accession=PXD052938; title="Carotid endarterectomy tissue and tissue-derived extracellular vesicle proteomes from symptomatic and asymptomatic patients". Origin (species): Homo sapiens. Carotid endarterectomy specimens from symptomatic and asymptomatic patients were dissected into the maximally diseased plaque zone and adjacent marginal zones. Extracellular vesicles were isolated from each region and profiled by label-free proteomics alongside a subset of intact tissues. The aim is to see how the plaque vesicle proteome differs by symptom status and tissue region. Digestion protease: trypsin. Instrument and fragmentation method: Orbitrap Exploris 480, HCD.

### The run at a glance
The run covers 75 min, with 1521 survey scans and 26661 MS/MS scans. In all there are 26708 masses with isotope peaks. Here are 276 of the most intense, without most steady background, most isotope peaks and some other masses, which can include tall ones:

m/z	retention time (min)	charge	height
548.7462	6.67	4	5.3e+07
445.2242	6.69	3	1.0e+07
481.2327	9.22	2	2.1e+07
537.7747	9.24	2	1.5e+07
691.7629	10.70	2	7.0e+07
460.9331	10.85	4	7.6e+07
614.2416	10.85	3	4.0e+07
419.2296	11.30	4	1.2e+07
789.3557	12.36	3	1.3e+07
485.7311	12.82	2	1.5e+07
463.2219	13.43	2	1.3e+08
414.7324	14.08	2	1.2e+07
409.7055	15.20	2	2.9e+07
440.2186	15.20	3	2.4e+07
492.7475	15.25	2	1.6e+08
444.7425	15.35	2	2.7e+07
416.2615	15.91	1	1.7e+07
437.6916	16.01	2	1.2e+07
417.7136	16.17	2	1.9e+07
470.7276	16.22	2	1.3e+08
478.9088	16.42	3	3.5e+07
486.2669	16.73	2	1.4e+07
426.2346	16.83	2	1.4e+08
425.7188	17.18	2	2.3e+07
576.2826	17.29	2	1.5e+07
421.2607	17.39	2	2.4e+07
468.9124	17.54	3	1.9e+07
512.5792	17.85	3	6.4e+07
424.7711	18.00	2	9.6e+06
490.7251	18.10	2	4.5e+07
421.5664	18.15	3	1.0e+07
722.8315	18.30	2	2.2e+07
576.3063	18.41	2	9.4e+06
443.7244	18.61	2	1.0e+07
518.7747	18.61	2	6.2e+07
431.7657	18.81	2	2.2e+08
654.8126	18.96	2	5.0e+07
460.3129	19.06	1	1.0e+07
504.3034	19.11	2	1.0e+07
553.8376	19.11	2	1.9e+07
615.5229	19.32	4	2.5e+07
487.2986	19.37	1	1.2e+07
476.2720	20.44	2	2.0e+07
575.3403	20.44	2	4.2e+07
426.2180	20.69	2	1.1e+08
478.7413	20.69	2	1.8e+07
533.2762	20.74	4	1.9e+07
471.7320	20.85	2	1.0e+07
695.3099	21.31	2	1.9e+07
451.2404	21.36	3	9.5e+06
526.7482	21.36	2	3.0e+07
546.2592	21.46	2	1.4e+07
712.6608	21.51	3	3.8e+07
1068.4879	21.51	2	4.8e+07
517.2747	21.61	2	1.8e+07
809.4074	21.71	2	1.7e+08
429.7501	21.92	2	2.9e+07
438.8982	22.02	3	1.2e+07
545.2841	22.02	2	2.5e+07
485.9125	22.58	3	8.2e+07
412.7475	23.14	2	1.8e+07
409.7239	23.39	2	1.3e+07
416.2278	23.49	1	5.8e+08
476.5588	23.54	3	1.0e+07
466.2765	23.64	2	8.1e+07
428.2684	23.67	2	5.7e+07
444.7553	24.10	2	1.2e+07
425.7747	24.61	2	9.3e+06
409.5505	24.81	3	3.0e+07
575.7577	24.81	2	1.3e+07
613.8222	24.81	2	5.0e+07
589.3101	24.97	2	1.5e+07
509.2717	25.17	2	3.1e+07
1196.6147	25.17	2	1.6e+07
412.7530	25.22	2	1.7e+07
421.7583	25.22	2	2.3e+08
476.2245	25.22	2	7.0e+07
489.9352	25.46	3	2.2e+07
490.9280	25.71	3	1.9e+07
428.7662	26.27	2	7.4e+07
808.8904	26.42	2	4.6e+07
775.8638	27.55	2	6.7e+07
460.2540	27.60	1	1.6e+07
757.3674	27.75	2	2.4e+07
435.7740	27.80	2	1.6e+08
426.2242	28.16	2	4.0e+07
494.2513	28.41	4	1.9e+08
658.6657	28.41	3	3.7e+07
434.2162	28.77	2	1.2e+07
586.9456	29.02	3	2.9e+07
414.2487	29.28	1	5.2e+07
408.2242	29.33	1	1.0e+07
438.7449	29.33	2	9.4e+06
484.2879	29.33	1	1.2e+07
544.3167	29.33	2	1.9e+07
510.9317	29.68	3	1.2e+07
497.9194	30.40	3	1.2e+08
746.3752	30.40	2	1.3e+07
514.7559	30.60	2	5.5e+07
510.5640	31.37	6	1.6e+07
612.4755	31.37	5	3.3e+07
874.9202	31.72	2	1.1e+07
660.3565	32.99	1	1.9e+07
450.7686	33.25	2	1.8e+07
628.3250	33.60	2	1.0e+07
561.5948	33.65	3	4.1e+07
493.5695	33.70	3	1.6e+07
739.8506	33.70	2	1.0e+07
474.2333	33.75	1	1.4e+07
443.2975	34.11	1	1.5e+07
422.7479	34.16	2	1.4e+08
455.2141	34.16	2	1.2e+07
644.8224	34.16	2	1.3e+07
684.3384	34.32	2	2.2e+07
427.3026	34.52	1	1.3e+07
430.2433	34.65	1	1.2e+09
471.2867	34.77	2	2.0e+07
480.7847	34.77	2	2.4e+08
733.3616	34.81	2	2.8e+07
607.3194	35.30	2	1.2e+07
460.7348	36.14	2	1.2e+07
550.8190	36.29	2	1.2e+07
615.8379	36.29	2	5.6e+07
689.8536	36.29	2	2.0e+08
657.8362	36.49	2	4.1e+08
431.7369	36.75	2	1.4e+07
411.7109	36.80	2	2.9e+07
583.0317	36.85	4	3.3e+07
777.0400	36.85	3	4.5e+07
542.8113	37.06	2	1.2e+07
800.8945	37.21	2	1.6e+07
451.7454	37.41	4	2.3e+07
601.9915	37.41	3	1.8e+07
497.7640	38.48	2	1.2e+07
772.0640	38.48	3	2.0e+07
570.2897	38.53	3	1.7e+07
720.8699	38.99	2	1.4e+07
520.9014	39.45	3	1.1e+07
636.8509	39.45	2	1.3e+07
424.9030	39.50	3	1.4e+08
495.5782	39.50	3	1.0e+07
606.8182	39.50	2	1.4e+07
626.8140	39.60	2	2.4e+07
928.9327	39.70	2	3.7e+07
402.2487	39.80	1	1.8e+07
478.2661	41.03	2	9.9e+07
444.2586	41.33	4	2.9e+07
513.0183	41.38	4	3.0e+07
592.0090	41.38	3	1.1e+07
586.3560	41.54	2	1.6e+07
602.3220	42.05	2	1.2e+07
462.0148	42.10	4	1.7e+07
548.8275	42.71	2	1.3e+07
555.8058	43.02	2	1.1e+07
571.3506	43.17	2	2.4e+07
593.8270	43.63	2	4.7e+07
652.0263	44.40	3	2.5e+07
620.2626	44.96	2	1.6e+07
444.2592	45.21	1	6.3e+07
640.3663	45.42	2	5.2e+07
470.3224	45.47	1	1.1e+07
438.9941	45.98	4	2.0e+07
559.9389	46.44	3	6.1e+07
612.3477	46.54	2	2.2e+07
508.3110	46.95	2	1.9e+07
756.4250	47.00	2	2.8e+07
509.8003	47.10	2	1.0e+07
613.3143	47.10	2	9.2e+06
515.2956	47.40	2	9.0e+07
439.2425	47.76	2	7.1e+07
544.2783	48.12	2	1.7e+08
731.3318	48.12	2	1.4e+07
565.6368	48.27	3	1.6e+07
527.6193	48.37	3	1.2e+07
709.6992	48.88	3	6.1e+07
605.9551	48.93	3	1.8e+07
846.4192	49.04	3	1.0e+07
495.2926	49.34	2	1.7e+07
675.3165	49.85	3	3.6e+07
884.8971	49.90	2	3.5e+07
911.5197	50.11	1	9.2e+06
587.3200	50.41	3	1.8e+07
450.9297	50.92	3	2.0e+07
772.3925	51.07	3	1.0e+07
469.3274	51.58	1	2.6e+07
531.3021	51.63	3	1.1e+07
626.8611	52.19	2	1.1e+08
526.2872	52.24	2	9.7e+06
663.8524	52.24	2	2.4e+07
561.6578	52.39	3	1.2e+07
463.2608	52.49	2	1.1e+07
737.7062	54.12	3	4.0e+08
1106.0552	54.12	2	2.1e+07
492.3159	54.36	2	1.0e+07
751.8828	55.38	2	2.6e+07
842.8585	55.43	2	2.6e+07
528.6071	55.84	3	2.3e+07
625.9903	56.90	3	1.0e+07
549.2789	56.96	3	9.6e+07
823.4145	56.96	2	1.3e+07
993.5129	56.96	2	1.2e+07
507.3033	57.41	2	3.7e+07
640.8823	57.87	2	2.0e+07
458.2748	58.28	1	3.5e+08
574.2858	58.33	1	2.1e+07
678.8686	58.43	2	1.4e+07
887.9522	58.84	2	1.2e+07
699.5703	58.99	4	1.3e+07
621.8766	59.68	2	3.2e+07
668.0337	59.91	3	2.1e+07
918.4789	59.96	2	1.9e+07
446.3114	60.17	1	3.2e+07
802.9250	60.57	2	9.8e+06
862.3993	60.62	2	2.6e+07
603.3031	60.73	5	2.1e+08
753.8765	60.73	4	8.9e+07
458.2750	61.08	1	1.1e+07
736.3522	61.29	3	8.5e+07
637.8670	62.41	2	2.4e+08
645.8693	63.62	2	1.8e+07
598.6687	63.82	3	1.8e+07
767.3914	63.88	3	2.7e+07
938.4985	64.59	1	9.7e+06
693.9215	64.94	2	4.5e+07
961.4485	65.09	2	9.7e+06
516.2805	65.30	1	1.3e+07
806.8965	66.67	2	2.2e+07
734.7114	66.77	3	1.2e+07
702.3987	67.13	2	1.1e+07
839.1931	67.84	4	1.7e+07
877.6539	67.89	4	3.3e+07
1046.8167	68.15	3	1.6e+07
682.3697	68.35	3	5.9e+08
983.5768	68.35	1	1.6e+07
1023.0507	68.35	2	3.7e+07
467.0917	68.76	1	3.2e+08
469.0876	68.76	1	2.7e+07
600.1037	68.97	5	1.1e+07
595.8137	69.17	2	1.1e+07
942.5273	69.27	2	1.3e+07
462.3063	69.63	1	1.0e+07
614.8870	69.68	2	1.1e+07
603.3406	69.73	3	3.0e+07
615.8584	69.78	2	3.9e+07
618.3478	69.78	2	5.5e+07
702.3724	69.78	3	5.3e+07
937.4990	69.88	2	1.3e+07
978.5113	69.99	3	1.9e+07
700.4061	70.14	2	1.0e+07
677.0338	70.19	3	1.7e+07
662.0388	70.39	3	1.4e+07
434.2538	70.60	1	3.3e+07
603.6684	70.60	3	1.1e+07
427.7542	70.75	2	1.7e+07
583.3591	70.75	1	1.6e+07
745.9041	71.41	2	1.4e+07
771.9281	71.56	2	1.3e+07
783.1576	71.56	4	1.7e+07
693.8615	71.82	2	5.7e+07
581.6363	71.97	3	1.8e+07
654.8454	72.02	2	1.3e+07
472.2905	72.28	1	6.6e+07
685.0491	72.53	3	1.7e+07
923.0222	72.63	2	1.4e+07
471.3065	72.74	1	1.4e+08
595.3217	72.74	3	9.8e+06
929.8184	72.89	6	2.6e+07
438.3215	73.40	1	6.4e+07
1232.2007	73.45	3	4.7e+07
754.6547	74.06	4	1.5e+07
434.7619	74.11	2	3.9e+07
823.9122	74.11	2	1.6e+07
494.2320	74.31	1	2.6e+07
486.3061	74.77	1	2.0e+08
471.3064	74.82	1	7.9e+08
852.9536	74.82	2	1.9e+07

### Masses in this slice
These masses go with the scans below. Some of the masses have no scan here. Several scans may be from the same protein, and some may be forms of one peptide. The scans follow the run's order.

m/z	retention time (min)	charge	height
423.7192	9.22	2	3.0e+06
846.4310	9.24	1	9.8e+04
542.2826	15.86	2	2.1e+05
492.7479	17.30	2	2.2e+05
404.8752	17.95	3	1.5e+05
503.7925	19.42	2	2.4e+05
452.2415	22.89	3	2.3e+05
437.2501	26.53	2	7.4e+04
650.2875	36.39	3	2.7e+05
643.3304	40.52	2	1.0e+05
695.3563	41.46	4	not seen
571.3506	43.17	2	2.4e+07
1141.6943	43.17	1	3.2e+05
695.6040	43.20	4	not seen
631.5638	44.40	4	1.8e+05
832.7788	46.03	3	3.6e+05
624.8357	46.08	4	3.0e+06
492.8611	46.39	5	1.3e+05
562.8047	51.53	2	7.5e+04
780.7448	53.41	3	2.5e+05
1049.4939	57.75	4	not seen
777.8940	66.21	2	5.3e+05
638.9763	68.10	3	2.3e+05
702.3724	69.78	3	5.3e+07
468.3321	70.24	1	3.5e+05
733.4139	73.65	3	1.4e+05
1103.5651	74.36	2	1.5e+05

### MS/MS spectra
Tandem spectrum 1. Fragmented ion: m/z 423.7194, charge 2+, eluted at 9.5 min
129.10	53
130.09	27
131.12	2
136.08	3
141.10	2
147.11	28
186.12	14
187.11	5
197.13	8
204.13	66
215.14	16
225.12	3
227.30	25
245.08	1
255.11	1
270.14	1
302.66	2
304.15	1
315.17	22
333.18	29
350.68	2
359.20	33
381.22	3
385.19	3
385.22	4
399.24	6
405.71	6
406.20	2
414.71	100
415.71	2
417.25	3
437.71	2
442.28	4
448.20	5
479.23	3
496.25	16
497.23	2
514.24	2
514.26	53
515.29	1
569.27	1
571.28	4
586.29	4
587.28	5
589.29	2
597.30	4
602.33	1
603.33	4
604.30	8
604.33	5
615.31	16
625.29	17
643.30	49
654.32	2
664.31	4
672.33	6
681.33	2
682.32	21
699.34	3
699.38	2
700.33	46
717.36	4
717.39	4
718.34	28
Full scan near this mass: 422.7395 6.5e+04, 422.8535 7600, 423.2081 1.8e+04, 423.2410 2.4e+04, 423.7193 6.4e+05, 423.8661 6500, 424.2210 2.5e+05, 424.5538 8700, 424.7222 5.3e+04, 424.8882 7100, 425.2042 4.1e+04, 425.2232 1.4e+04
Possible peptides:
1) ELRDEGK, 0.99
Fragment annotation: 129.10 = y1-H2O | 130.09 = y1-NH3 | 147.11 = y1 | 186.12 = y2-H2O | 187.11 = y2-NH3 | 204.13 = y2 | 215.14 = a2 | 225.12 = b2-H2O | 245.08 = int DE | 302.66 = y5++ | 315.17 = y3-H2O | 333.18 = y3 | 350.68 = y6-NH3++ | 359.20 = y6++ | 381.22 = b3-H2O | 385.22 = int LRD | 399.24 = b3 | 414.71 = precursor-H2O++ | 448.20 = y4 | 496.25 = b4-H2O | 497.23 = b4-NH3 | 514.26 = b4 | 586.29 = y5-H2O | 587.28 = y5-NH3 | 604.30 = y5 | 615.31 = a5 | 625.29 = b5-H2O | 643.30 = b5 | 672.33 = a6 | 682.32 = b6-H2O | 699.38 = y6-H2O | 700.33 = b6 | 717.39 = y6

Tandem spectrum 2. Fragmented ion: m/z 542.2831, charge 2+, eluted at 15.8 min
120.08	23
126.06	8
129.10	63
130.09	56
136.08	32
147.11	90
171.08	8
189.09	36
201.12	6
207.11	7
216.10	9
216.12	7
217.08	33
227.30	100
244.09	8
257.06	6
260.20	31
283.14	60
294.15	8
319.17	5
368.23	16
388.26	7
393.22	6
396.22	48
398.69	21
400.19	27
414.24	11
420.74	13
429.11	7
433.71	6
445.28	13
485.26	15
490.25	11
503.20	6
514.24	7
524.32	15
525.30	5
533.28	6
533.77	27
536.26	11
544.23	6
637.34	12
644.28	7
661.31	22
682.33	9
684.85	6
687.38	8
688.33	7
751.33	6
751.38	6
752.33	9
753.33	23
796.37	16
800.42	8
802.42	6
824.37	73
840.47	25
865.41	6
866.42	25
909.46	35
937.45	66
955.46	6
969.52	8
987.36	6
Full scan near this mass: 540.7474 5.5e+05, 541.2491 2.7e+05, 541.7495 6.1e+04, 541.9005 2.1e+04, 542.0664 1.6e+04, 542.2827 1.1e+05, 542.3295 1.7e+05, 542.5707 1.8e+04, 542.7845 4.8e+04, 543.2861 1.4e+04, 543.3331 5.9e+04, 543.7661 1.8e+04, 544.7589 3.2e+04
Possible peptides:
1) NENRFYLK, 0.99
Fragment annotation: 120.08 = imm F | 129.10 = y1-H2O | 130.09 = y1-NH3 | 136.08 = imm Y | 147.11 = y1 | 216.10 = a2 | 244.09 = b2 | 260.20 = y2 | 400.19 = int ENR | 420.74 = y6++ | 485.26 = y7++ | 514.24 = b4 | 533.28 = precursor-H2O++ | 533.77 = precursor-NH3++ | 644.28 = b5-NH3 | 661.31 = b5 | 796.37 = a6 | 824.37 = b6 | 840.47 = y6 | 909.46 = a7 | 937.45 = b7 | 969.52 = y7

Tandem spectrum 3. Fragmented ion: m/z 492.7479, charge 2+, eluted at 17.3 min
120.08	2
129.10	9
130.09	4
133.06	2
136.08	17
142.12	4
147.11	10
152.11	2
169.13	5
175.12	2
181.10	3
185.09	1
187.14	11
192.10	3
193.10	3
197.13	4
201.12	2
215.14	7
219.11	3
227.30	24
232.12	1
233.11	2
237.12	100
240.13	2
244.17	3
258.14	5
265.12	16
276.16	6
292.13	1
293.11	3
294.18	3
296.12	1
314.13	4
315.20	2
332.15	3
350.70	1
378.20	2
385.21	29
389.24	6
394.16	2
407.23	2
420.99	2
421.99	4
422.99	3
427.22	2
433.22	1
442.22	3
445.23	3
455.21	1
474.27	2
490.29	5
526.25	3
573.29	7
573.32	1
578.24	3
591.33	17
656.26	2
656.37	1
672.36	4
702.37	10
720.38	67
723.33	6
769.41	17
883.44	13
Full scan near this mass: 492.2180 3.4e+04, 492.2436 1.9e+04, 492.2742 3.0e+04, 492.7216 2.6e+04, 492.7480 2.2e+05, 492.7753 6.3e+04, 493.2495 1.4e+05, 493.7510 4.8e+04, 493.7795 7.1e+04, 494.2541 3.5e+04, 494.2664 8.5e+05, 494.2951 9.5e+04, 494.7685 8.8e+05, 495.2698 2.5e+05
Possible peptides:
1) TYETTLEK, 0.99
Fragment annotation: 129.10 = y1-H2O | 130.09 = y1-NH3 | 136.08 = imm Y | 147.11 = y1 | 187.14 = int TL-CO | 197.13 = int TL-H2O | 215.14 = int TL | 237.12 = a2 | 258.14 = y2-H2O | 265.12 = b2 | 276.16 = y2 | 293.11 = int YE | 314.13 = int ETT-H2O | 332.15 = int ETT | 389.24 = y3 | 394.16 = b3 | 433.22 = y7-H2O++ | 442.22 = y7++ | 445.23 = int ETTL | 490.29 = y4 | 573.32 = y5-H2O | 578.24 = b5-H2O | 591.33 = y5 | 702.37 = y6-H2O | 720.38 = y6 | 883.44 = y7

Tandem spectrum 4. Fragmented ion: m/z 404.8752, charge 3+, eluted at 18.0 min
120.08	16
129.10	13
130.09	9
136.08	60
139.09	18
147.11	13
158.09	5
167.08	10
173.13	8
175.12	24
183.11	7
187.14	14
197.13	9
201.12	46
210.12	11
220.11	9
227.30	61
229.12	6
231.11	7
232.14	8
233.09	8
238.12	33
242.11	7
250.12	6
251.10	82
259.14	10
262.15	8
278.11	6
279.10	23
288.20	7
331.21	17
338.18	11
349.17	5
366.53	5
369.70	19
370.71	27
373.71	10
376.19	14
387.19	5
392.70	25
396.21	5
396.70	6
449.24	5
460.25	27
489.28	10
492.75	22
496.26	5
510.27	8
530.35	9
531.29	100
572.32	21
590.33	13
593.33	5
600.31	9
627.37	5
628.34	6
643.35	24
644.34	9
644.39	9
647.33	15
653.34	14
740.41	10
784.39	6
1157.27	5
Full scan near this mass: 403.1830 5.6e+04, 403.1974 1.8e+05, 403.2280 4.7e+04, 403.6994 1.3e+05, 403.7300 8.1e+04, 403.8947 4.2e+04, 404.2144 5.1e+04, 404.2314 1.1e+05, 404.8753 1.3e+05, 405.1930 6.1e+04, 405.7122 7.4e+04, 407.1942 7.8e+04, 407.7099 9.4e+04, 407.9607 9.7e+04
Possible peptides:
1) DLSIHHTFSR, 0.99
Fragment annotation: 120.08 = imm F | 158.09 = y1-NH3 | 175.12 = y1 | 201.12 = a2 | 229.12 = b2 | 262.15 = y2 | 366.53 = y9+++ | 392.70 = y6++ | 449.24 = y7++ | 492.75 = y8++ | 510.27 = y4 | 647.33 = y5 | 784.39 = y6

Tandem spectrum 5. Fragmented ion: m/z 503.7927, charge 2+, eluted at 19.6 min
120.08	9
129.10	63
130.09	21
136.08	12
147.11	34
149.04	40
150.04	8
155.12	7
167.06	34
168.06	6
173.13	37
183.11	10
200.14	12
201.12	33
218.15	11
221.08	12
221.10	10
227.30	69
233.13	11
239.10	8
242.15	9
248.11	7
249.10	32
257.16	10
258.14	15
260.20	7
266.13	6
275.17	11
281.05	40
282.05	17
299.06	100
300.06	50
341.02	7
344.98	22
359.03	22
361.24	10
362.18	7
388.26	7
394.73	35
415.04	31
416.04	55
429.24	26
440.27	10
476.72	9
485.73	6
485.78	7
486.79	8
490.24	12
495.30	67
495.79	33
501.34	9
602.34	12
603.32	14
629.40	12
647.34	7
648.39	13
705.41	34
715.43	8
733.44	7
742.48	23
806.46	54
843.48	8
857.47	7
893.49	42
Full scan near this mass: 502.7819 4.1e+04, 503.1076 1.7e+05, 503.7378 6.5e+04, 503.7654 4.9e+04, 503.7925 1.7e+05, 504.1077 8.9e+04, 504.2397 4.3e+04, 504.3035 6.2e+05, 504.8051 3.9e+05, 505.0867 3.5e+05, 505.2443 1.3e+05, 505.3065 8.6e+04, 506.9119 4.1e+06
Possible peptides:
1) LSTGSTVTIK, 0.99
Fragment annotation: 129.10 = y1-H2O | 130.09 = y1-NH3 | 147.11 = y1 | 173.13 = a2 | 183.11 = b2-H2O | 201.12 = b2 | 260.20 = y2 | 361.24 = y3 | 394.73 = y8-H2O++ | 648.39 = y6 | 705.41 = y7 | 806.46 = y8 | 893.49 = y9

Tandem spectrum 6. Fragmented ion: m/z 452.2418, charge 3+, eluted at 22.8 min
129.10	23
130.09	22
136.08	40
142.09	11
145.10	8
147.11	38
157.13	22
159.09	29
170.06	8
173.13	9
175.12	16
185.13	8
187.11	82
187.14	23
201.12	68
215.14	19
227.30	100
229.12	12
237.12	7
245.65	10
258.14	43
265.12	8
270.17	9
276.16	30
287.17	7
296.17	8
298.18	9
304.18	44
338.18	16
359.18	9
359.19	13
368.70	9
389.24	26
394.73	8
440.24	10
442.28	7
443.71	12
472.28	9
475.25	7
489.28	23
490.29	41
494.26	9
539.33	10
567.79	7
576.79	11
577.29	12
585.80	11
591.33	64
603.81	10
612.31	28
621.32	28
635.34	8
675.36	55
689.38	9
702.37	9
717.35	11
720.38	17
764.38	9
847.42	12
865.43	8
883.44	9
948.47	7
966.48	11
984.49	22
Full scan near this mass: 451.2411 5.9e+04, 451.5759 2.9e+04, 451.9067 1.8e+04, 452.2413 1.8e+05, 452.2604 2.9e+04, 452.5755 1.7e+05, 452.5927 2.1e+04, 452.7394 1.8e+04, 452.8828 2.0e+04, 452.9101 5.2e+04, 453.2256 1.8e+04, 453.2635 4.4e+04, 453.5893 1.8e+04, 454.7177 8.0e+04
Compared with scan 3, this peptide measures about 370.22 Da heavier. The peaks in common include scan 3's y1, y2, y3, y4, y5, y6 and y7. Moved by the same mass: scan 3's b2 to 635.34 (b5 here), b3 to 764.38 (b6 here).
Possible peptides:
1) LAK(cm)TYETTLEK, 0.75
Fragment annotation: 129.10 = y1-H2O | 130.09 = y1-NH3 | 136.08 = imm Y | 147.11 = y1 | 157.13 = a2 | 185.13 = b2 | 187.14 = int TL-CO | 215.14 = int TL | 237.12 = int TY-CO | 245.65 = y4++ | 258.14 = y2-H2O | 265.12 = int TY | 276.16 = y2 | 287.17 = y5-H2O++ | 296.17 = y5++ | 359.19 = int AK(cm)T | 389.24 = y3 | 472.28 = b4 | 490.29 = y4 | 576.79 = y9-H2O++ | 577.29 = y9-H2O++ 13C | 585.80 = y9++ | 591.33 = y5 | 612.31 = y10-H2O++ | 621.32 = y10++ | 635.34 = b5 | 702.37 = y6-H2O | 720.38 = y6 | 764.38 = b6 | 847.42 = b7-H2O | 865.43 = b7 | 883.44 = y7 | 948.47 = b8-H2O | 966.48 = b8 | 984.49 = y8

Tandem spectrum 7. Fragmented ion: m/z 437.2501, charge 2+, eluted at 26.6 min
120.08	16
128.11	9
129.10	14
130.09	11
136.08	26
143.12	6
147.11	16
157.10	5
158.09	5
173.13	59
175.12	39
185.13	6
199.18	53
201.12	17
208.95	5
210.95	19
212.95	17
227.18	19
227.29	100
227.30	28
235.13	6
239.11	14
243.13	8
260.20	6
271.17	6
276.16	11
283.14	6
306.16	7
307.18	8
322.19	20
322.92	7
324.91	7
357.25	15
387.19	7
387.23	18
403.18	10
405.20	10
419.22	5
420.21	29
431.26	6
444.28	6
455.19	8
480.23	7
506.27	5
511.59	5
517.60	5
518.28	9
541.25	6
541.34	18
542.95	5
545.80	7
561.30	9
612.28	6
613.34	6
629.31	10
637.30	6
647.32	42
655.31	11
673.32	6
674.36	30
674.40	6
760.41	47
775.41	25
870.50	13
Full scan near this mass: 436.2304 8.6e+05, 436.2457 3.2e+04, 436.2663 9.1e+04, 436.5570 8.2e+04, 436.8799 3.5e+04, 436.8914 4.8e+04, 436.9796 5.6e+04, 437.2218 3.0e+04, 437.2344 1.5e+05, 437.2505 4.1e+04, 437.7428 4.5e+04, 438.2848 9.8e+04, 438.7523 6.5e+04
Possible peptides:
1) ILELEEK, 0.80
2) ILEEIEK, 0.15
The fragments do not clearly separate these candidates.
Fragment annotation, taking the likeliest candidate: 129.10 = y1-H2O | 130.09 = y1-NH3 | 147.11 = y1 | 199.18 = a2 | 227.18 = b2 | 276.16 = y2 | 387.19 = y3-H2O | 405.20 = y3 | 518.28 = y4 | 629.31 = y5-H2O | 647.32 = y5 | 760.41 = y6

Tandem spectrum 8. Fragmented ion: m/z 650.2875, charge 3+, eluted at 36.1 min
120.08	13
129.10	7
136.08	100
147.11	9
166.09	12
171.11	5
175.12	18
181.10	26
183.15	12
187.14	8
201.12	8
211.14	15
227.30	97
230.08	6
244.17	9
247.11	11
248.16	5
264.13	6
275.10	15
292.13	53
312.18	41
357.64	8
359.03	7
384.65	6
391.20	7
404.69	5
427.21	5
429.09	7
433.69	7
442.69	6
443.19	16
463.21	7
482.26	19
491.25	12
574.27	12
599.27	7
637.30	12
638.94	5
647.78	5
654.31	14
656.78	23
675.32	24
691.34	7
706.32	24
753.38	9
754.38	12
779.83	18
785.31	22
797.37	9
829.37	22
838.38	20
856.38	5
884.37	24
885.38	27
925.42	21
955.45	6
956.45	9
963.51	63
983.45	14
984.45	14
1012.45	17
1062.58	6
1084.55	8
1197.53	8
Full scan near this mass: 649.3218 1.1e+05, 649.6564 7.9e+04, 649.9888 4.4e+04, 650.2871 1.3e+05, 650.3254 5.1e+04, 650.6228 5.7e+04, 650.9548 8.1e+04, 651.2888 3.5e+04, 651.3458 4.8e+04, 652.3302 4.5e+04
Possible peptides:
1) YQVM(ox)VN(deam)GQSSYTFDHR, 0.99
Fragment annotation: 120.08 = imm F | 136.08 = imm Y | 175.12 = y1 | 247.11 = int VM(ox) | 264.13 = a2 | 275.10 = b2-NH3 | 292.13 = b2 | 312.18 = y2 | 391.20 = b3 | 427.21 = y3 | 463.21 = y7++ | 574.27 = y4 | 599.27 = y10++ | 637.30 = b5 | 647.78 = y11-H2O++ | 656.78 = y11++ | 675.32 = y5 | 706.32 = y12++ | 779.83 = y13++ | 797.37 = y14-CH4SO++ | 829.37 = y14++ | 838.38 = y6 | 925.42 = y7 | 1012.45 = y8 | 1197.53 = y10

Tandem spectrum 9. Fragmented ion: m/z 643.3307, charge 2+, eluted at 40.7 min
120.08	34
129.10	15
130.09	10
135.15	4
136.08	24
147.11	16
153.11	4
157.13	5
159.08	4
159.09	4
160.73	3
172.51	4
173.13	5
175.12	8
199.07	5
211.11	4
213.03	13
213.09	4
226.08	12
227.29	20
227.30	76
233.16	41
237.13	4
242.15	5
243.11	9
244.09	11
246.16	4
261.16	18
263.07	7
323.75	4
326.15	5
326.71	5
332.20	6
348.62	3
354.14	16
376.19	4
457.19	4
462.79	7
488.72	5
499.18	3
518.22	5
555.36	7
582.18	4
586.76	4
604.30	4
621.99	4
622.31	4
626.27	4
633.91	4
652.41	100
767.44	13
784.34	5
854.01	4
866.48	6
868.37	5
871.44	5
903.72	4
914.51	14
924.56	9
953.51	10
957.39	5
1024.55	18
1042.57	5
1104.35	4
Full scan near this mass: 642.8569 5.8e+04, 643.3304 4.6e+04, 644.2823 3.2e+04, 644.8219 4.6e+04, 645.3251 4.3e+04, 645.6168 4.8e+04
Possible peptides:
1) ENQFDPPIVAR, 0.99
Fragment annotation: 120.08 = imm F | 175.12 = y1 | 226.08 = b2-H2O | 244.09 = b2 | 246.16 = y2 | 326.71 = y6++ | 354.14 = b3-H2O | 555.36 = y5 | 652.41 = y6 | 767.44 = y7 | 914.51 = y8 | 1024.55 = y9-H2O | 1042.57 = y9

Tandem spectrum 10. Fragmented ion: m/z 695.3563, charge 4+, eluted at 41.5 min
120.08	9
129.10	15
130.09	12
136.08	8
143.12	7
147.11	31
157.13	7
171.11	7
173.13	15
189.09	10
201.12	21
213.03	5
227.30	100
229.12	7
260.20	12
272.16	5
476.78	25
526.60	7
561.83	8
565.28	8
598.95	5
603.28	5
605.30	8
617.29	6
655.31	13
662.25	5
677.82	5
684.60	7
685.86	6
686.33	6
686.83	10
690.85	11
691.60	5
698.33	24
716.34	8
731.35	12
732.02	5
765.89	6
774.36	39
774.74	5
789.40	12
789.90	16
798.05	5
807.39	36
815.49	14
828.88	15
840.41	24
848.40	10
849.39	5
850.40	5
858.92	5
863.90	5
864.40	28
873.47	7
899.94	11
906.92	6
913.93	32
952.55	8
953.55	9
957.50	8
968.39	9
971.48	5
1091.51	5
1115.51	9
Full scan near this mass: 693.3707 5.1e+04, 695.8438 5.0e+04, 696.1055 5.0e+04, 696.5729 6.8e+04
Possible peptides:
1) VRVGDRNTEQEEGGEAVHEVEVVIK, 0.90
Fragment annotation: 120.08 = b2-NH3++ | 129.10 = y1-H2O | 130.09 = y1-NH3 | 143.12 = int AV-CO | 147.11 = y1 | 171.11 = int AV | 201.12 = int EV-CO | 229.12 = int EV | 260.20 = y2 | 476.78 = y8++ | 561.83 = y10++ | 655.31 = b18+++ | 690.85 = precursor-H2O++++ | 698.33 = b19+++ | 731.35 = b20+++ | 774.36 = b21+++ | 807.39 = b22+++ | 815.49 = y7 | 828.88 = b15++ | 840.41 = b23+++ | 864.40 = b16++ | 913.93 = b17++ | 952.55 = y8 | 953.55 = y8 13C

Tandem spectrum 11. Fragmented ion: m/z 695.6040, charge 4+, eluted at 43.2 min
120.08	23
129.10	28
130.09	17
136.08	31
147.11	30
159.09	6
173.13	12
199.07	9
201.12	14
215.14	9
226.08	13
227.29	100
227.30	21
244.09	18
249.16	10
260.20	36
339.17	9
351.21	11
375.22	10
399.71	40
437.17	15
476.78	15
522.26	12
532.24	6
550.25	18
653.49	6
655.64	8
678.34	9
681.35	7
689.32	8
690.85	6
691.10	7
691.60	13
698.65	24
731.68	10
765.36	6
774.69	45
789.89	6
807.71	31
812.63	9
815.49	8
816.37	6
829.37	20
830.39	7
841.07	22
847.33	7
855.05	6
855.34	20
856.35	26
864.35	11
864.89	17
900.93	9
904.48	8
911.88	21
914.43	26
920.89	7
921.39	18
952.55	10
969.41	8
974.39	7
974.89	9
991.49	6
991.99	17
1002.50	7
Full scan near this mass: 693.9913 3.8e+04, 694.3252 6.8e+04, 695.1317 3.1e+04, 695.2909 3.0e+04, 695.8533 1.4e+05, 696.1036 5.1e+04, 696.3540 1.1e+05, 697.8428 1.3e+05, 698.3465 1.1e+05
Compared with scan 10, the neutral mass is about 0.99 Da heavier. Recurring here: that scan's y1, y2, y7, y8 and y8++. Moved by the same mass, divided by the ion's charge: that scan's b15++ to 829.37, b16++ to 864.89, b17++ to 914.43, b18+++ to 655.64, b19+++ to 698.65.
Possible peptides:
1) VRVGDRN(deam)TEQEEGGEAVHEVEVVIK, 0.85
Fragment annotation: 120.08 = b2-NH3++ | 129.10 = y1-H2O | 130.09 = y1-NH3 | 147.11 = y1 | 226.08 = int EGG-H2O | 244.09 = int EGG | 260.20 = y2 | 351.21 = y9+++ | 399.71 = b7++ | 476.78 = y8++ | 655.64 = b18+++ | 691.10 = precursor-H2O++++ | 698.65 = b19+++ | 731.68 = b20+++ | 774.69 = b21+++ | 807.71 = b22+++ | 815.49 = y7 | 829.37 = b15++ | 864.89 = b16++ | 914.43 = b17++ | 952.55 = y8 | 991.49 = y18++

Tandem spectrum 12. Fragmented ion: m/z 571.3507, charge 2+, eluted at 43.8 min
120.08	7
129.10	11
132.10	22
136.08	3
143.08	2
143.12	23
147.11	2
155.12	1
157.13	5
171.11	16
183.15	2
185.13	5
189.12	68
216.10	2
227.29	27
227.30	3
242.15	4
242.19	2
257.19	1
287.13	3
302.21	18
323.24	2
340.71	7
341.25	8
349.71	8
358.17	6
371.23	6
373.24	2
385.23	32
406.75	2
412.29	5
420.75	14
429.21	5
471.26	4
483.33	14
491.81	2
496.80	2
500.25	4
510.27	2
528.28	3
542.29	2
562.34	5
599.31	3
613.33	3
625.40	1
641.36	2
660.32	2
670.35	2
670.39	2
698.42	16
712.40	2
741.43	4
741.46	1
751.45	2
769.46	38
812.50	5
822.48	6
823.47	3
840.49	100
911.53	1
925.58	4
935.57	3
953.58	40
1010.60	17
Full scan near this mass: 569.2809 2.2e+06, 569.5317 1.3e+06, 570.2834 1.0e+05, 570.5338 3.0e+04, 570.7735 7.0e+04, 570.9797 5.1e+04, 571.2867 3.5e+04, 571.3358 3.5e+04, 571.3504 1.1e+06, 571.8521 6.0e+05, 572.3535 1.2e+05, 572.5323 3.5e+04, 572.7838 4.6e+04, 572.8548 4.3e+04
Possible peptides:
1) KLVAASQAALGL, 0.99
Fragment annotation: 132.10 = y1 | 143.08 = int AA | 157.13 = int AL-CO | 171.11 = y2-H2O | 185.13 = int AL | 189.12 = y2 | 216.10 = int SQ | 242.15 = int VAA | 242.19 = b2 | 287.13 = int ASQ | 302.21 = y3 | 323.24 = b3-H2O | 340.71 = b7-H2O++ | 341.25 = b3 | 349.71 = b7++ | 358.17 = int AASQ | 373.24 = y4 | 385.23 = b8++ | 412.29 = b4 | 420.75 = b9++ | 483.33 = b5 | 496.80 = b11-H2O++ | 562.34 = precursor-H2O++ | 641.36 = y7-H2O | 698.42 = b7 | 712.40 = y8-H2O | 741.46 = a8 | 751.45 = b8-H2O | 769.46 = b8 | 812.50 = a9 | 822.48 = b9-H2O | 823.47 = b9-NH3 | 840.49 = b9 | 925.58 = a10 | 935.57 = b10-H2O | 953.58 = b10 | 1010.60 = b11

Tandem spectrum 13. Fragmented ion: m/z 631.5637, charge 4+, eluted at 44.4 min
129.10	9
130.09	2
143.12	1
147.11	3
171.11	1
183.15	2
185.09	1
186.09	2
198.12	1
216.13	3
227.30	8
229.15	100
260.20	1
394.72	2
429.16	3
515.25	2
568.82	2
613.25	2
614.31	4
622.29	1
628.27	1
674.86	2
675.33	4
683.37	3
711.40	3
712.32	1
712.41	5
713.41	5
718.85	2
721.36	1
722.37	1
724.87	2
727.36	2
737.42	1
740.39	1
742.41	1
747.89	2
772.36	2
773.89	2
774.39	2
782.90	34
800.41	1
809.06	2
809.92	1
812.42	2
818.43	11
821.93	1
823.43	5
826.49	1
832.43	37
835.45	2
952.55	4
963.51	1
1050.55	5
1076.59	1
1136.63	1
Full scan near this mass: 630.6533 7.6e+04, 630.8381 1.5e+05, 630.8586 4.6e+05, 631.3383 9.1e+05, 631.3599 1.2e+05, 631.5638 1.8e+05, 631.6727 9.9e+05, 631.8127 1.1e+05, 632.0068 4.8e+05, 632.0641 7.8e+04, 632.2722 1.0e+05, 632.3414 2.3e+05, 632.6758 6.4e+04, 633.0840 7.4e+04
Relative to scan 10, the neutral mass is about 255.17 Da lighter. Recurring here: that scan's y1, y2 and y8.
Possible peptides:
1) VGDRNTEQEEGGEAVHEVEVVIK, 0.90
Fragment annotation: 129.10 = a2 | 130.09 = y1-NH3 | 147.11 = y1 | 260.20 = y2 | 674.86 = y13-NH3++ | 683.37 = y13++ | 747.89 = y14++ | 772.36 = b7 | 812.42 = y15++ | 952.55 = y8

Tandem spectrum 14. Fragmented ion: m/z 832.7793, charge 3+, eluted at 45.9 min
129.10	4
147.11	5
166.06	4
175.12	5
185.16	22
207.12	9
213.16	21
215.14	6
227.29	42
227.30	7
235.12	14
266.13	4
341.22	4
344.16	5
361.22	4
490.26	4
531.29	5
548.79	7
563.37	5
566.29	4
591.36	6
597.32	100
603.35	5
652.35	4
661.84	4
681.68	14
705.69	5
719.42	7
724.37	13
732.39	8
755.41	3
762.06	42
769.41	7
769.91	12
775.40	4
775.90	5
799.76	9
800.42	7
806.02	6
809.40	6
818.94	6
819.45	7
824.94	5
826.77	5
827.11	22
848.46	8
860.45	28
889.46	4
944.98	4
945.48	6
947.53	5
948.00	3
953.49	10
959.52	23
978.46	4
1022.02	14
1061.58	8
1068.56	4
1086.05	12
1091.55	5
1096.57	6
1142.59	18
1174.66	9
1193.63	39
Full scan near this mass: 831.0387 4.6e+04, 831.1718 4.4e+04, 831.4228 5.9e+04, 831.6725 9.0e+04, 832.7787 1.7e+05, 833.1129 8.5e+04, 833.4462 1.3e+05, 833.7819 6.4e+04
Possible peptides:
1) VILGAHQEVNLEPHVQEIEVSR, 0.99
Fragment annotation: 175.12 = y1 | 185.16 = a2 | 207.12 = int PH-CO | 213.16 = b2 | 235.12 = int PH | 266.13 = int HQ | 361.22 = y3 | 490.26 = y4 | 531.29 = b10++ | 548.79 = y9++ | 563.37 = a6 | 591.36 = b6 | 597.32 = y10++ | 603.35 = y5 | 652.35 = b12++ | 661.84 = y11++ | 719.42 = b7 | 724.37 = y19+++ | 732.39 = y6 | 762.06 = y20+++ | 769.41 = b14++ | 769.91 = b14++ 13C | 775.40 = y13++ | 775.90 = y13++ 13C | 799.76 = y21+++ | 818.94 = b15++ | 819.45 = b15++ 13C | 824.94 = y14++ | 826.77 = precursor-H2O+++ | 827.11 = precursor-NH3+++ | 848.46 = b8 | 860.45 = y7 | 889.46 = y15++ | 944.98 = y16-NH3++ | 945.48 = y16-NH3++ 13C | 947.53 = b9 | 953.49 = y16++ | 959.52 = y8 | 1022.02 = y17++ | 1061.58 = b10 | 1068.56 = b19++ | 1086.05 = y19++ | 1096.57 = y9 | 1142.59 = y20++ | 1174.66 = b11 | 1193.63 = y10

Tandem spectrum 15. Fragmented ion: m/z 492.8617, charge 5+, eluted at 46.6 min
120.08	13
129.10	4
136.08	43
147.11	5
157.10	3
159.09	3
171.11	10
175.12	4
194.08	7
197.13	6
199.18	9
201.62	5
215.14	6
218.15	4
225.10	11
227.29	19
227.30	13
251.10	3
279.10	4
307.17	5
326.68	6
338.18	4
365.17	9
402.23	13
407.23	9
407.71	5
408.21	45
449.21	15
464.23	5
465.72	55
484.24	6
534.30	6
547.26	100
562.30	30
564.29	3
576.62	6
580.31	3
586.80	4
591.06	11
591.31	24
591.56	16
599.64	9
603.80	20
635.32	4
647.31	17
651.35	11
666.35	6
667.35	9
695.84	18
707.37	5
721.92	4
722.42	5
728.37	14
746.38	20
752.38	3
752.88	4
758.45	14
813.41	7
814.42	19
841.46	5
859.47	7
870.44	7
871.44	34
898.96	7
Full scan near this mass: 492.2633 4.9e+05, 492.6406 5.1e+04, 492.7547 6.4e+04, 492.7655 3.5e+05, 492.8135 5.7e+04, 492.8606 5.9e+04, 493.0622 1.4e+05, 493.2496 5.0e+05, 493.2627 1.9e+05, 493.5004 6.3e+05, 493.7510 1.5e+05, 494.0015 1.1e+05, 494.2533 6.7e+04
Possible peptides:
1) VSHQAGDHWLIRGPLEYVPSAK, 0.60
Fragment annotation: 129.10 = y1-H2O | 136.08 = imm Y | 147.11 = y1 | 159.09 = imm W | 201.62 = y4++ | 218.15 = y2 | 402.23 = y4 | 599.64 = b16+++ | 721.92 = y13++ | 722.42 = y13++ 13C | 898.96 = b16++

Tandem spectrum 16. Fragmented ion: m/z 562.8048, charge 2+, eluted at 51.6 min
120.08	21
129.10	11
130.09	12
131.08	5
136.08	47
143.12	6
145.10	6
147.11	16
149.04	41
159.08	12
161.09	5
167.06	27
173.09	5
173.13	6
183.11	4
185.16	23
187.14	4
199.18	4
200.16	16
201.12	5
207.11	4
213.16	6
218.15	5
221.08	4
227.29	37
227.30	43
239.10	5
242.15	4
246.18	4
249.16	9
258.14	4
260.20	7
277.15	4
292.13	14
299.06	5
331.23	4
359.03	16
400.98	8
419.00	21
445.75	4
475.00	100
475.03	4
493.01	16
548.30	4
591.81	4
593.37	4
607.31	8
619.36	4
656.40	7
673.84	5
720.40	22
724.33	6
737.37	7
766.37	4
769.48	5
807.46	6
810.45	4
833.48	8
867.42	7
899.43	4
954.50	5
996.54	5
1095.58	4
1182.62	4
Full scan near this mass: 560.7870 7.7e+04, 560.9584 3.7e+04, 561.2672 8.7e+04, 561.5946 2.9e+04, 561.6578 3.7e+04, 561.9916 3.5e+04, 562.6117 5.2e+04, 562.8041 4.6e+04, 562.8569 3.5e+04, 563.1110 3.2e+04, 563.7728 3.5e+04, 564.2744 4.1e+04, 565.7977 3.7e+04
Possible peptides:
1) GAYLLM(ox)ELAK, 0.99
Fragment annotation: 129.10 = y1-H2O | 130.09 = y1-NH3 | 136.08 = imm Y | 147.11 = y1 | 201.12 = y2-NH3 | 218.15 = y2 | 292.13 = b3 | 331.23 = y3 | 607.31 = y5 | 656.40 = y6-CH4SO | 720.40 = y6 | 769.48 = y7-CH4SO | 833.48 = y7 | 996.54 = y8

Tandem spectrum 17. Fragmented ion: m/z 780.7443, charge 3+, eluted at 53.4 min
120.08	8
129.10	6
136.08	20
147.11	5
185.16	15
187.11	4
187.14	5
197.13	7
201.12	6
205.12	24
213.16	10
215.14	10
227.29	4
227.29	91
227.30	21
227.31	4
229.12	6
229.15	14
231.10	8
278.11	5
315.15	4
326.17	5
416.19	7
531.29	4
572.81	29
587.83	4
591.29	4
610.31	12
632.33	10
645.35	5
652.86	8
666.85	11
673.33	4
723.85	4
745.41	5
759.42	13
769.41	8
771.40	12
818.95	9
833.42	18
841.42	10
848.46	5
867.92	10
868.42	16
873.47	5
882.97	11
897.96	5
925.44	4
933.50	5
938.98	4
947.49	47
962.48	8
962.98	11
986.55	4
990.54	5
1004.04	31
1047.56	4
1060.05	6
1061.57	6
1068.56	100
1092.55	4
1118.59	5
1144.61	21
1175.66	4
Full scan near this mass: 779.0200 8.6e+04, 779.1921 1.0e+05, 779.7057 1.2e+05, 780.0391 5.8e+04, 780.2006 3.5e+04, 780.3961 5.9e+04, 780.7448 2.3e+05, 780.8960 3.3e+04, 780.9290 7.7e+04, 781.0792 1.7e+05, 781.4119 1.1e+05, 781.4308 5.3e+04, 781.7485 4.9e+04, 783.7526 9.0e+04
Relative to scan 14, the neutral mass is about 156.11 Da lighter. Recurring here: scan 14's b2, b8, b10, b10++, b14++, b15++ and b19++. Moved by the same mass: that scan's y3 to 205.12 (y2 here).
Possible peptides:
1) VILGAHQEVNLEPHVQEIEVS, 0.99
Fragment annotation: 185.16 = a2 | 187.11 = y2-H2O | 205.12 = y2 | 213.16 = b2 | 531.29 = b10++ | 587.83 = b11++ | 591.29 = int PHVQE | 769.41 = b14++ | 818.95 = b15++ | 848.46 = b8 | 882.97 = b16++ | 938.98 = b17-NH3++ | 947.49 = b17++ | 1004.04 = b18++ | 1060.05 = b19-NH3++ | 1061.57 = b10 | 1068.56 = b19++

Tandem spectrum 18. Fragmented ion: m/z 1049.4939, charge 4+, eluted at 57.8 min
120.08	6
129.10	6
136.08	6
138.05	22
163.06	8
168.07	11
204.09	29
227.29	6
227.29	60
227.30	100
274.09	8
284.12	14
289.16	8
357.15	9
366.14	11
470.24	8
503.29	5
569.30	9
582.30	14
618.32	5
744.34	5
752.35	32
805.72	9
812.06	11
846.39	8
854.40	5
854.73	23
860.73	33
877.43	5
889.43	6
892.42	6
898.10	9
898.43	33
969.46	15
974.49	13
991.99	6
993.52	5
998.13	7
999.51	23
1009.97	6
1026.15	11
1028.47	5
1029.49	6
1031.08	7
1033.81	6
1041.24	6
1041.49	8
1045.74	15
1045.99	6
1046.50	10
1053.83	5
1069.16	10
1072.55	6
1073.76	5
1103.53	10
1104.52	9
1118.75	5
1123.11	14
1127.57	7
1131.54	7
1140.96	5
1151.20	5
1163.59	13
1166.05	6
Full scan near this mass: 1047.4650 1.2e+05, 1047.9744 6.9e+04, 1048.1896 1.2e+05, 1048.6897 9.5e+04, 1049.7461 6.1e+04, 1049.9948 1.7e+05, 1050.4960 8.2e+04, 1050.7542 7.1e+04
Possible peptides:
1) EQGLRDIASTPHELYRN(deam)DYATM(ox)LPDSTEIDQDTINR, 0.25
2) EQ(deam)GLRDIASTPHELYRNDYATM(ox)LPDSTEIDQDTINR, 0.25
Positional isomers that this scan does not fully resolve.
Fragment annotation, taking the likeliest candidate: 136.08 = imm Y | 289.16 = y2 | 503.29 = y4 | 618.32 = y5 | 752.35 = y13++ | 898.10 = b23+++ | 974.49 = y8 | 1103.53 = y9 | 1166.05 = b20++

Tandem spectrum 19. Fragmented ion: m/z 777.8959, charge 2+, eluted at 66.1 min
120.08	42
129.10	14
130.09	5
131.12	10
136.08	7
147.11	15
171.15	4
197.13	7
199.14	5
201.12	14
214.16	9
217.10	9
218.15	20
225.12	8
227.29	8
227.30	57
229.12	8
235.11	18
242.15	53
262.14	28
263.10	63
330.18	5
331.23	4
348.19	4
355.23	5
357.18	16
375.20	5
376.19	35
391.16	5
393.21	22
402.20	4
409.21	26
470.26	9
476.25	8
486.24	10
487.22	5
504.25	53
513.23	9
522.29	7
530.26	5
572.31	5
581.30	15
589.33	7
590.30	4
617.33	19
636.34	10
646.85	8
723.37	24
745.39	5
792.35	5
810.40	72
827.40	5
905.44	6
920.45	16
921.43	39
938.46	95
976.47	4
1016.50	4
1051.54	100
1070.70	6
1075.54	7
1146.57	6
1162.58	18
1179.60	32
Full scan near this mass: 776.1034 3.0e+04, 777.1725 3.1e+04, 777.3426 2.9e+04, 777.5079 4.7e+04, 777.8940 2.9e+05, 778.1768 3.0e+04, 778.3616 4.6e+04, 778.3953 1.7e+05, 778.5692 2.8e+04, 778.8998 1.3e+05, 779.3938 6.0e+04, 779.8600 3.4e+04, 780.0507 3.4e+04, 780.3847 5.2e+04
Possible peptides:
1) FDLQIQSSNLFDK, 0.99
Fragment annotation: 120.08 = imm F | 129.10 = y1-H2O | 130.09 = y1-NH3 | 147.11 = y1 | 201.12 = int DL-CO | 214.16 = int LQ-CO | 229.12 = int DL | 235.11 = a2 | 242.15 = int LQ | 262.14 = y2 | 263.10 = b2 | 348.19 = a3 | 355.23 = int LQI | 357.18 = int DLQ | 375.20 = int NLF | 376.19 = b3 | 402.20 = int SSNL | 409.21 = y3 | 470.26 = int DLQI | 476.25 = a4 | 486.24 = b4-H2O | 487.22 = b4-NH3 | 504.25 = b4 | 522.29 = y4 | 581.30 = y10-H2O++ | 589.33 = a5 | 590.30 = y10++ | 617.33 = b5 | 636.34 = y5 | 646.85 = y11++ | 723.37 = y6 | 745.39 = b6 | 810.40 = y7 | 920.45 = y8-H2O | 921.43 = y8-NH3 | 938.46 = y8 | 1051.54 = y9 | 1146.57 = b10 | 1162.58 = y10-NH3 | 1179.60 = y10

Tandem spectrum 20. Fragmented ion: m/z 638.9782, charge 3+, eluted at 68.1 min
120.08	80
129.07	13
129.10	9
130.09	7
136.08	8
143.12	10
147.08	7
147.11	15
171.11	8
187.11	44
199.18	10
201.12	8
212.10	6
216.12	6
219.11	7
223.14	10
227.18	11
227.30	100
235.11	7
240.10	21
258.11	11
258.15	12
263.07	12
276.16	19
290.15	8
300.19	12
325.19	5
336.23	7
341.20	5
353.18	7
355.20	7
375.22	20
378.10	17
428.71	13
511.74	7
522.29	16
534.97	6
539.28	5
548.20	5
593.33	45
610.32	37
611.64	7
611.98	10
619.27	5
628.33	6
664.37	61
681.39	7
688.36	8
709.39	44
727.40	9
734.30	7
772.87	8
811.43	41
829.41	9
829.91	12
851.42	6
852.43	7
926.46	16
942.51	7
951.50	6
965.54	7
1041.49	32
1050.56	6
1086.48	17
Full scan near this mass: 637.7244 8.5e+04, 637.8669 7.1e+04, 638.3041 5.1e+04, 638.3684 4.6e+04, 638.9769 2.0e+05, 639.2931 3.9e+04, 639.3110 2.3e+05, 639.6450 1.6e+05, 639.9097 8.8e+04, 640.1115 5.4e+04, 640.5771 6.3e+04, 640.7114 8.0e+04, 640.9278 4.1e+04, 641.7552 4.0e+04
Possible peptides:
1) EQLK(cm)AVM(ox)DDFAAFVEK, 0.75
Fragment annotation: 120.08 = imm F | 129.10 = y1-H2O | 130.09 = y1-NH3 | 143.12 = int AV-CO | 147.11 = y1 | 171.11 = int AV | 219.11 = int FA | 240.10 = b2-H2O | 258.11 = b2 | 258.15 = y2-H2O | 263.07 = int M(ox)D | 276.16 = y2 | 290.15 = int FAA | 300.19 = int LK(cm) | 353.18 = b3-H2O | 355.20 = b6-H2O++ | 375.22 = y3 | 378.10 = int M(ox)DD | 428.71 = b7-H2O++ | 522.29 = y4 | 539.28 = b4-H2O | 593.33 = y5 | 610.32 = b5-H2O | 628.33 = b5 | 664.37 = y6 | 709.39 = b6-H2O | 727.40 = b6 | 772.87 = y13++ | 811.43 = y7 | 829.41 = y14++ | 829.91 = y14++ 13C | 926.46 = y8 | 1041.49 = y9 | 1086.48 = b9-H2O

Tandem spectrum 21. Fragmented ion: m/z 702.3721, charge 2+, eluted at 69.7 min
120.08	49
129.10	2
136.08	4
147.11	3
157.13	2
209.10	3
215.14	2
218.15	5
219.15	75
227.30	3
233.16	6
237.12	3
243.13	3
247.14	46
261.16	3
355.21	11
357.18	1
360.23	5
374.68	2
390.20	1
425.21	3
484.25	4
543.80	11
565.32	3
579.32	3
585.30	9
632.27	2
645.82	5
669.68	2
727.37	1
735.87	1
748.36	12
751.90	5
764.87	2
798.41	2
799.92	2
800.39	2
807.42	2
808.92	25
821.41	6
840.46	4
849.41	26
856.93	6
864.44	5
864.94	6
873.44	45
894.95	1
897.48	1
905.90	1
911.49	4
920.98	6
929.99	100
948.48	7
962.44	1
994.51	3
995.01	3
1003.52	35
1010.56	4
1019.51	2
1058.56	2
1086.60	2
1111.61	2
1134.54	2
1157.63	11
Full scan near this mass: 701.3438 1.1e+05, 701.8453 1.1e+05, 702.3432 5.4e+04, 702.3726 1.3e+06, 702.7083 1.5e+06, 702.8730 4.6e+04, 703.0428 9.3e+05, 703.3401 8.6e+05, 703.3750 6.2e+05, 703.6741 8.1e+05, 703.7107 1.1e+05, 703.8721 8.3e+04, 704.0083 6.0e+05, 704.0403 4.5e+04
Possible peptides:
1) IRDAVTYTEHAK, 0.90
Fragment annotation: 129.10 = y1-H2O | 136.08 = imm Y | 147.11 = y1 | 218.15 = y2 | 355.21 = y3 | 374.68 = y6++ | 425.21 = y7++ | 484.25 = y4 | 585.30 = y5 | 645.82 = y11++ | 748.36 = y6 | 849.41 = y7 | 948.48 = y8 | 1019.51 = y9 | 1134.54 = y10

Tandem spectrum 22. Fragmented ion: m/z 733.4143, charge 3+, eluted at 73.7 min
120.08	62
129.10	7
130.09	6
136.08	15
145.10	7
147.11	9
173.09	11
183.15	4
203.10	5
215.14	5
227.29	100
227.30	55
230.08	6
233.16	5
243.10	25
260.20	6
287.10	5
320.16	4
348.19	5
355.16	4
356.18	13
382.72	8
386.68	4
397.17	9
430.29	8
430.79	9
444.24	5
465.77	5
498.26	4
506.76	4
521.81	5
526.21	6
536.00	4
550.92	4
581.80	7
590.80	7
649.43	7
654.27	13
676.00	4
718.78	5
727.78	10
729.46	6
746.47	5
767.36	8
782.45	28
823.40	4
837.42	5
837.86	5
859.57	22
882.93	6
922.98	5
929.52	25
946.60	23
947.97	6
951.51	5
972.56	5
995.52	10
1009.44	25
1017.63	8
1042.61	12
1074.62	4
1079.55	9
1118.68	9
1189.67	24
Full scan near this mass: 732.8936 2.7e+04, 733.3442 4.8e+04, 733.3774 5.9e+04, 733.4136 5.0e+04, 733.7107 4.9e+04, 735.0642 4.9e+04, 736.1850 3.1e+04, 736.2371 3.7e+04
Possible peptides:
1) DNGIRPPSLETASPLYLLLK at M+1, 0.99
Fragment annotation: 129.10 = y1-H2O | 130.09 = y1-NH3 | 136.08 = imm Y | 147.11 = y1 | 230.08 = b2 | 260.20 = y2 | 287.10 = b3 | 430.29 = y7++ | 430.79 = y7++ 13C | 581.80 = b11-H2O++ | 590.80 = b11++ | 649.43 = y5 | 837.42 = b8 | 859.57 = y7 | 946.60 = y8 | 1017.63 = y9 | 1079.55 = b10 | 1118.68 = y10

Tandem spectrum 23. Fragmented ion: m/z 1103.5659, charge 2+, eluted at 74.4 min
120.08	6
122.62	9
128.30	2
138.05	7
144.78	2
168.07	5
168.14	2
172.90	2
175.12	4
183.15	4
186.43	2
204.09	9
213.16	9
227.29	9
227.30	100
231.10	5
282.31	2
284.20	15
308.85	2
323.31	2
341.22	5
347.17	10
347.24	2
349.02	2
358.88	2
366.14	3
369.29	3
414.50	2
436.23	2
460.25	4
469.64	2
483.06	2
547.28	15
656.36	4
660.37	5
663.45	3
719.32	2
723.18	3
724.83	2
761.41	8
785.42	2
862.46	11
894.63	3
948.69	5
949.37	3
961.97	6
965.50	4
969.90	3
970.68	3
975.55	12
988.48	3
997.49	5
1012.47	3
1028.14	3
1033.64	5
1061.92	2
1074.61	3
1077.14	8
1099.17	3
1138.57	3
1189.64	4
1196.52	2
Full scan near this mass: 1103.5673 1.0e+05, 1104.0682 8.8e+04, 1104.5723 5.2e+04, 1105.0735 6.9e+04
Possible peptides:
1) VLALGSDVDM(ox)DVLTTLSLGDR, 0.99
Fragment annotation: 175.12 = y1 | 213.16 = b2 | 284.20 = b3 | 347.17 = y3 | 460.25 = y4 | 547.28 = y5 | 656.36 = b7 | 660.37 = y6 | 761.41 = y7 | 862.46 = y8 | 961.97 = y18++ | 965.50 = y19-CH4SO++ | 975.55 = y9 | 988.48 = y19-H2O++ | 997.49 = y19++ | 1074.61 = y10 | 1189.64 = y11

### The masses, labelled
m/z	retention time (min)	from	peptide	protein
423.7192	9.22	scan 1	ELRDEGK	ALB
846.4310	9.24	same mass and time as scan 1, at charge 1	ELRDEGK	ALB
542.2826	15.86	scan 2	NENRFYLK	LAMP2
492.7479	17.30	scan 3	TYETTLEK	ALB
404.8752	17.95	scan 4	DLSIHHTFSR	CEMIP
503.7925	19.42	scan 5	LSTGSTVTIK	CLC
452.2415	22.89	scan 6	LAK(cm)TYETTLEK (uncertain)	ALB, if the peptide is right
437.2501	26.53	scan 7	ILELEEK (uncertain)	ITGA4 (or a close relative), if the peptide is right
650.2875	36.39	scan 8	YQVM(ox)VN(deam)GQSSYTFDHR	CLC
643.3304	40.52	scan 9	ENQFDPPIVAR	F5
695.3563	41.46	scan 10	VRVGDRNTEQEEGGEAVHEVEVVIK	F10
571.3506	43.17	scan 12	KLVAASQAALGL	ALB
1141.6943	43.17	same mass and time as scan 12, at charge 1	KLVAASQAALGL	ALB
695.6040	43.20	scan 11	VRVGDRN(deam)TEQEEGGEAVHEVEVVIK	F10
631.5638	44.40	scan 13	VGDRNTEQEEGGEAVHEVEVVIK	F10
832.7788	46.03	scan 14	VILGAHQEVNLEPHVQEIEVSR	PLG
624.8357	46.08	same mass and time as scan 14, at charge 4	VILGAHQEVNLEPHVQEIEVSR	PLG
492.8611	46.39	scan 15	VSHQAGDHWLIRGPLEYVPSAK (uncertain)	MVP, if the peptide is right
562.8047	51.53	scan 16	GAYLLM(ox)ELAK	MGLL
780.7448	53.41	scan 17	VILGAHQEVNLEPHVQEIEVS	PLG
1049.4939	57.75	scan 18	EQGLRDIASTPHELYRN(deam)DYATM(ox)LPDSTEIDQDTINR (only a guess)	COL6A2, if the peptide is right
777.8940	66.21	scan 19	FDLQIQSSNLFDK	ITGAV
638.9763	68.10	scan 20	EQLK(cm)AVM(ox)DDFAAFVEK (uncertain)	ALB, if the peptide is right
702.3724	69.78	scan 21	IRDAVTYTEHAK	H4C1
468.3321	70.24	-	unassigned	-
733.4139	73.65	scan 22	DNGIRPPSLETASPLYLLLK at M+1	EPB42
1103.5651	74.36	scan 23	VLALGSDVDM(ox)DVLTTLSLGDR	COL6A2

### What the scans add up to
- Scans 1, 3 and 12: 3 peptides of Albumin (ALB, P02768). These scans cover residues 208-214, 376-383 and 598-609 of its 609 residues. Scans 6 and 20 may belong here too.
- Scans 5 and 8: 2 peptides of Galectin-10 (CLC, Q05315). These scans cover residues 14-23 and 100-115 of its 142 residues.
- Scans 10, 11 and 13: 2 peptides of Coagulation factor X (F10, P00742). These scans cover residues 286-310 of its 488 residues.
- Scans 14 and 17: 2 peptides of Plasminogen (PLG, P00747). These scans cover residues 635-656 of its 810 residues.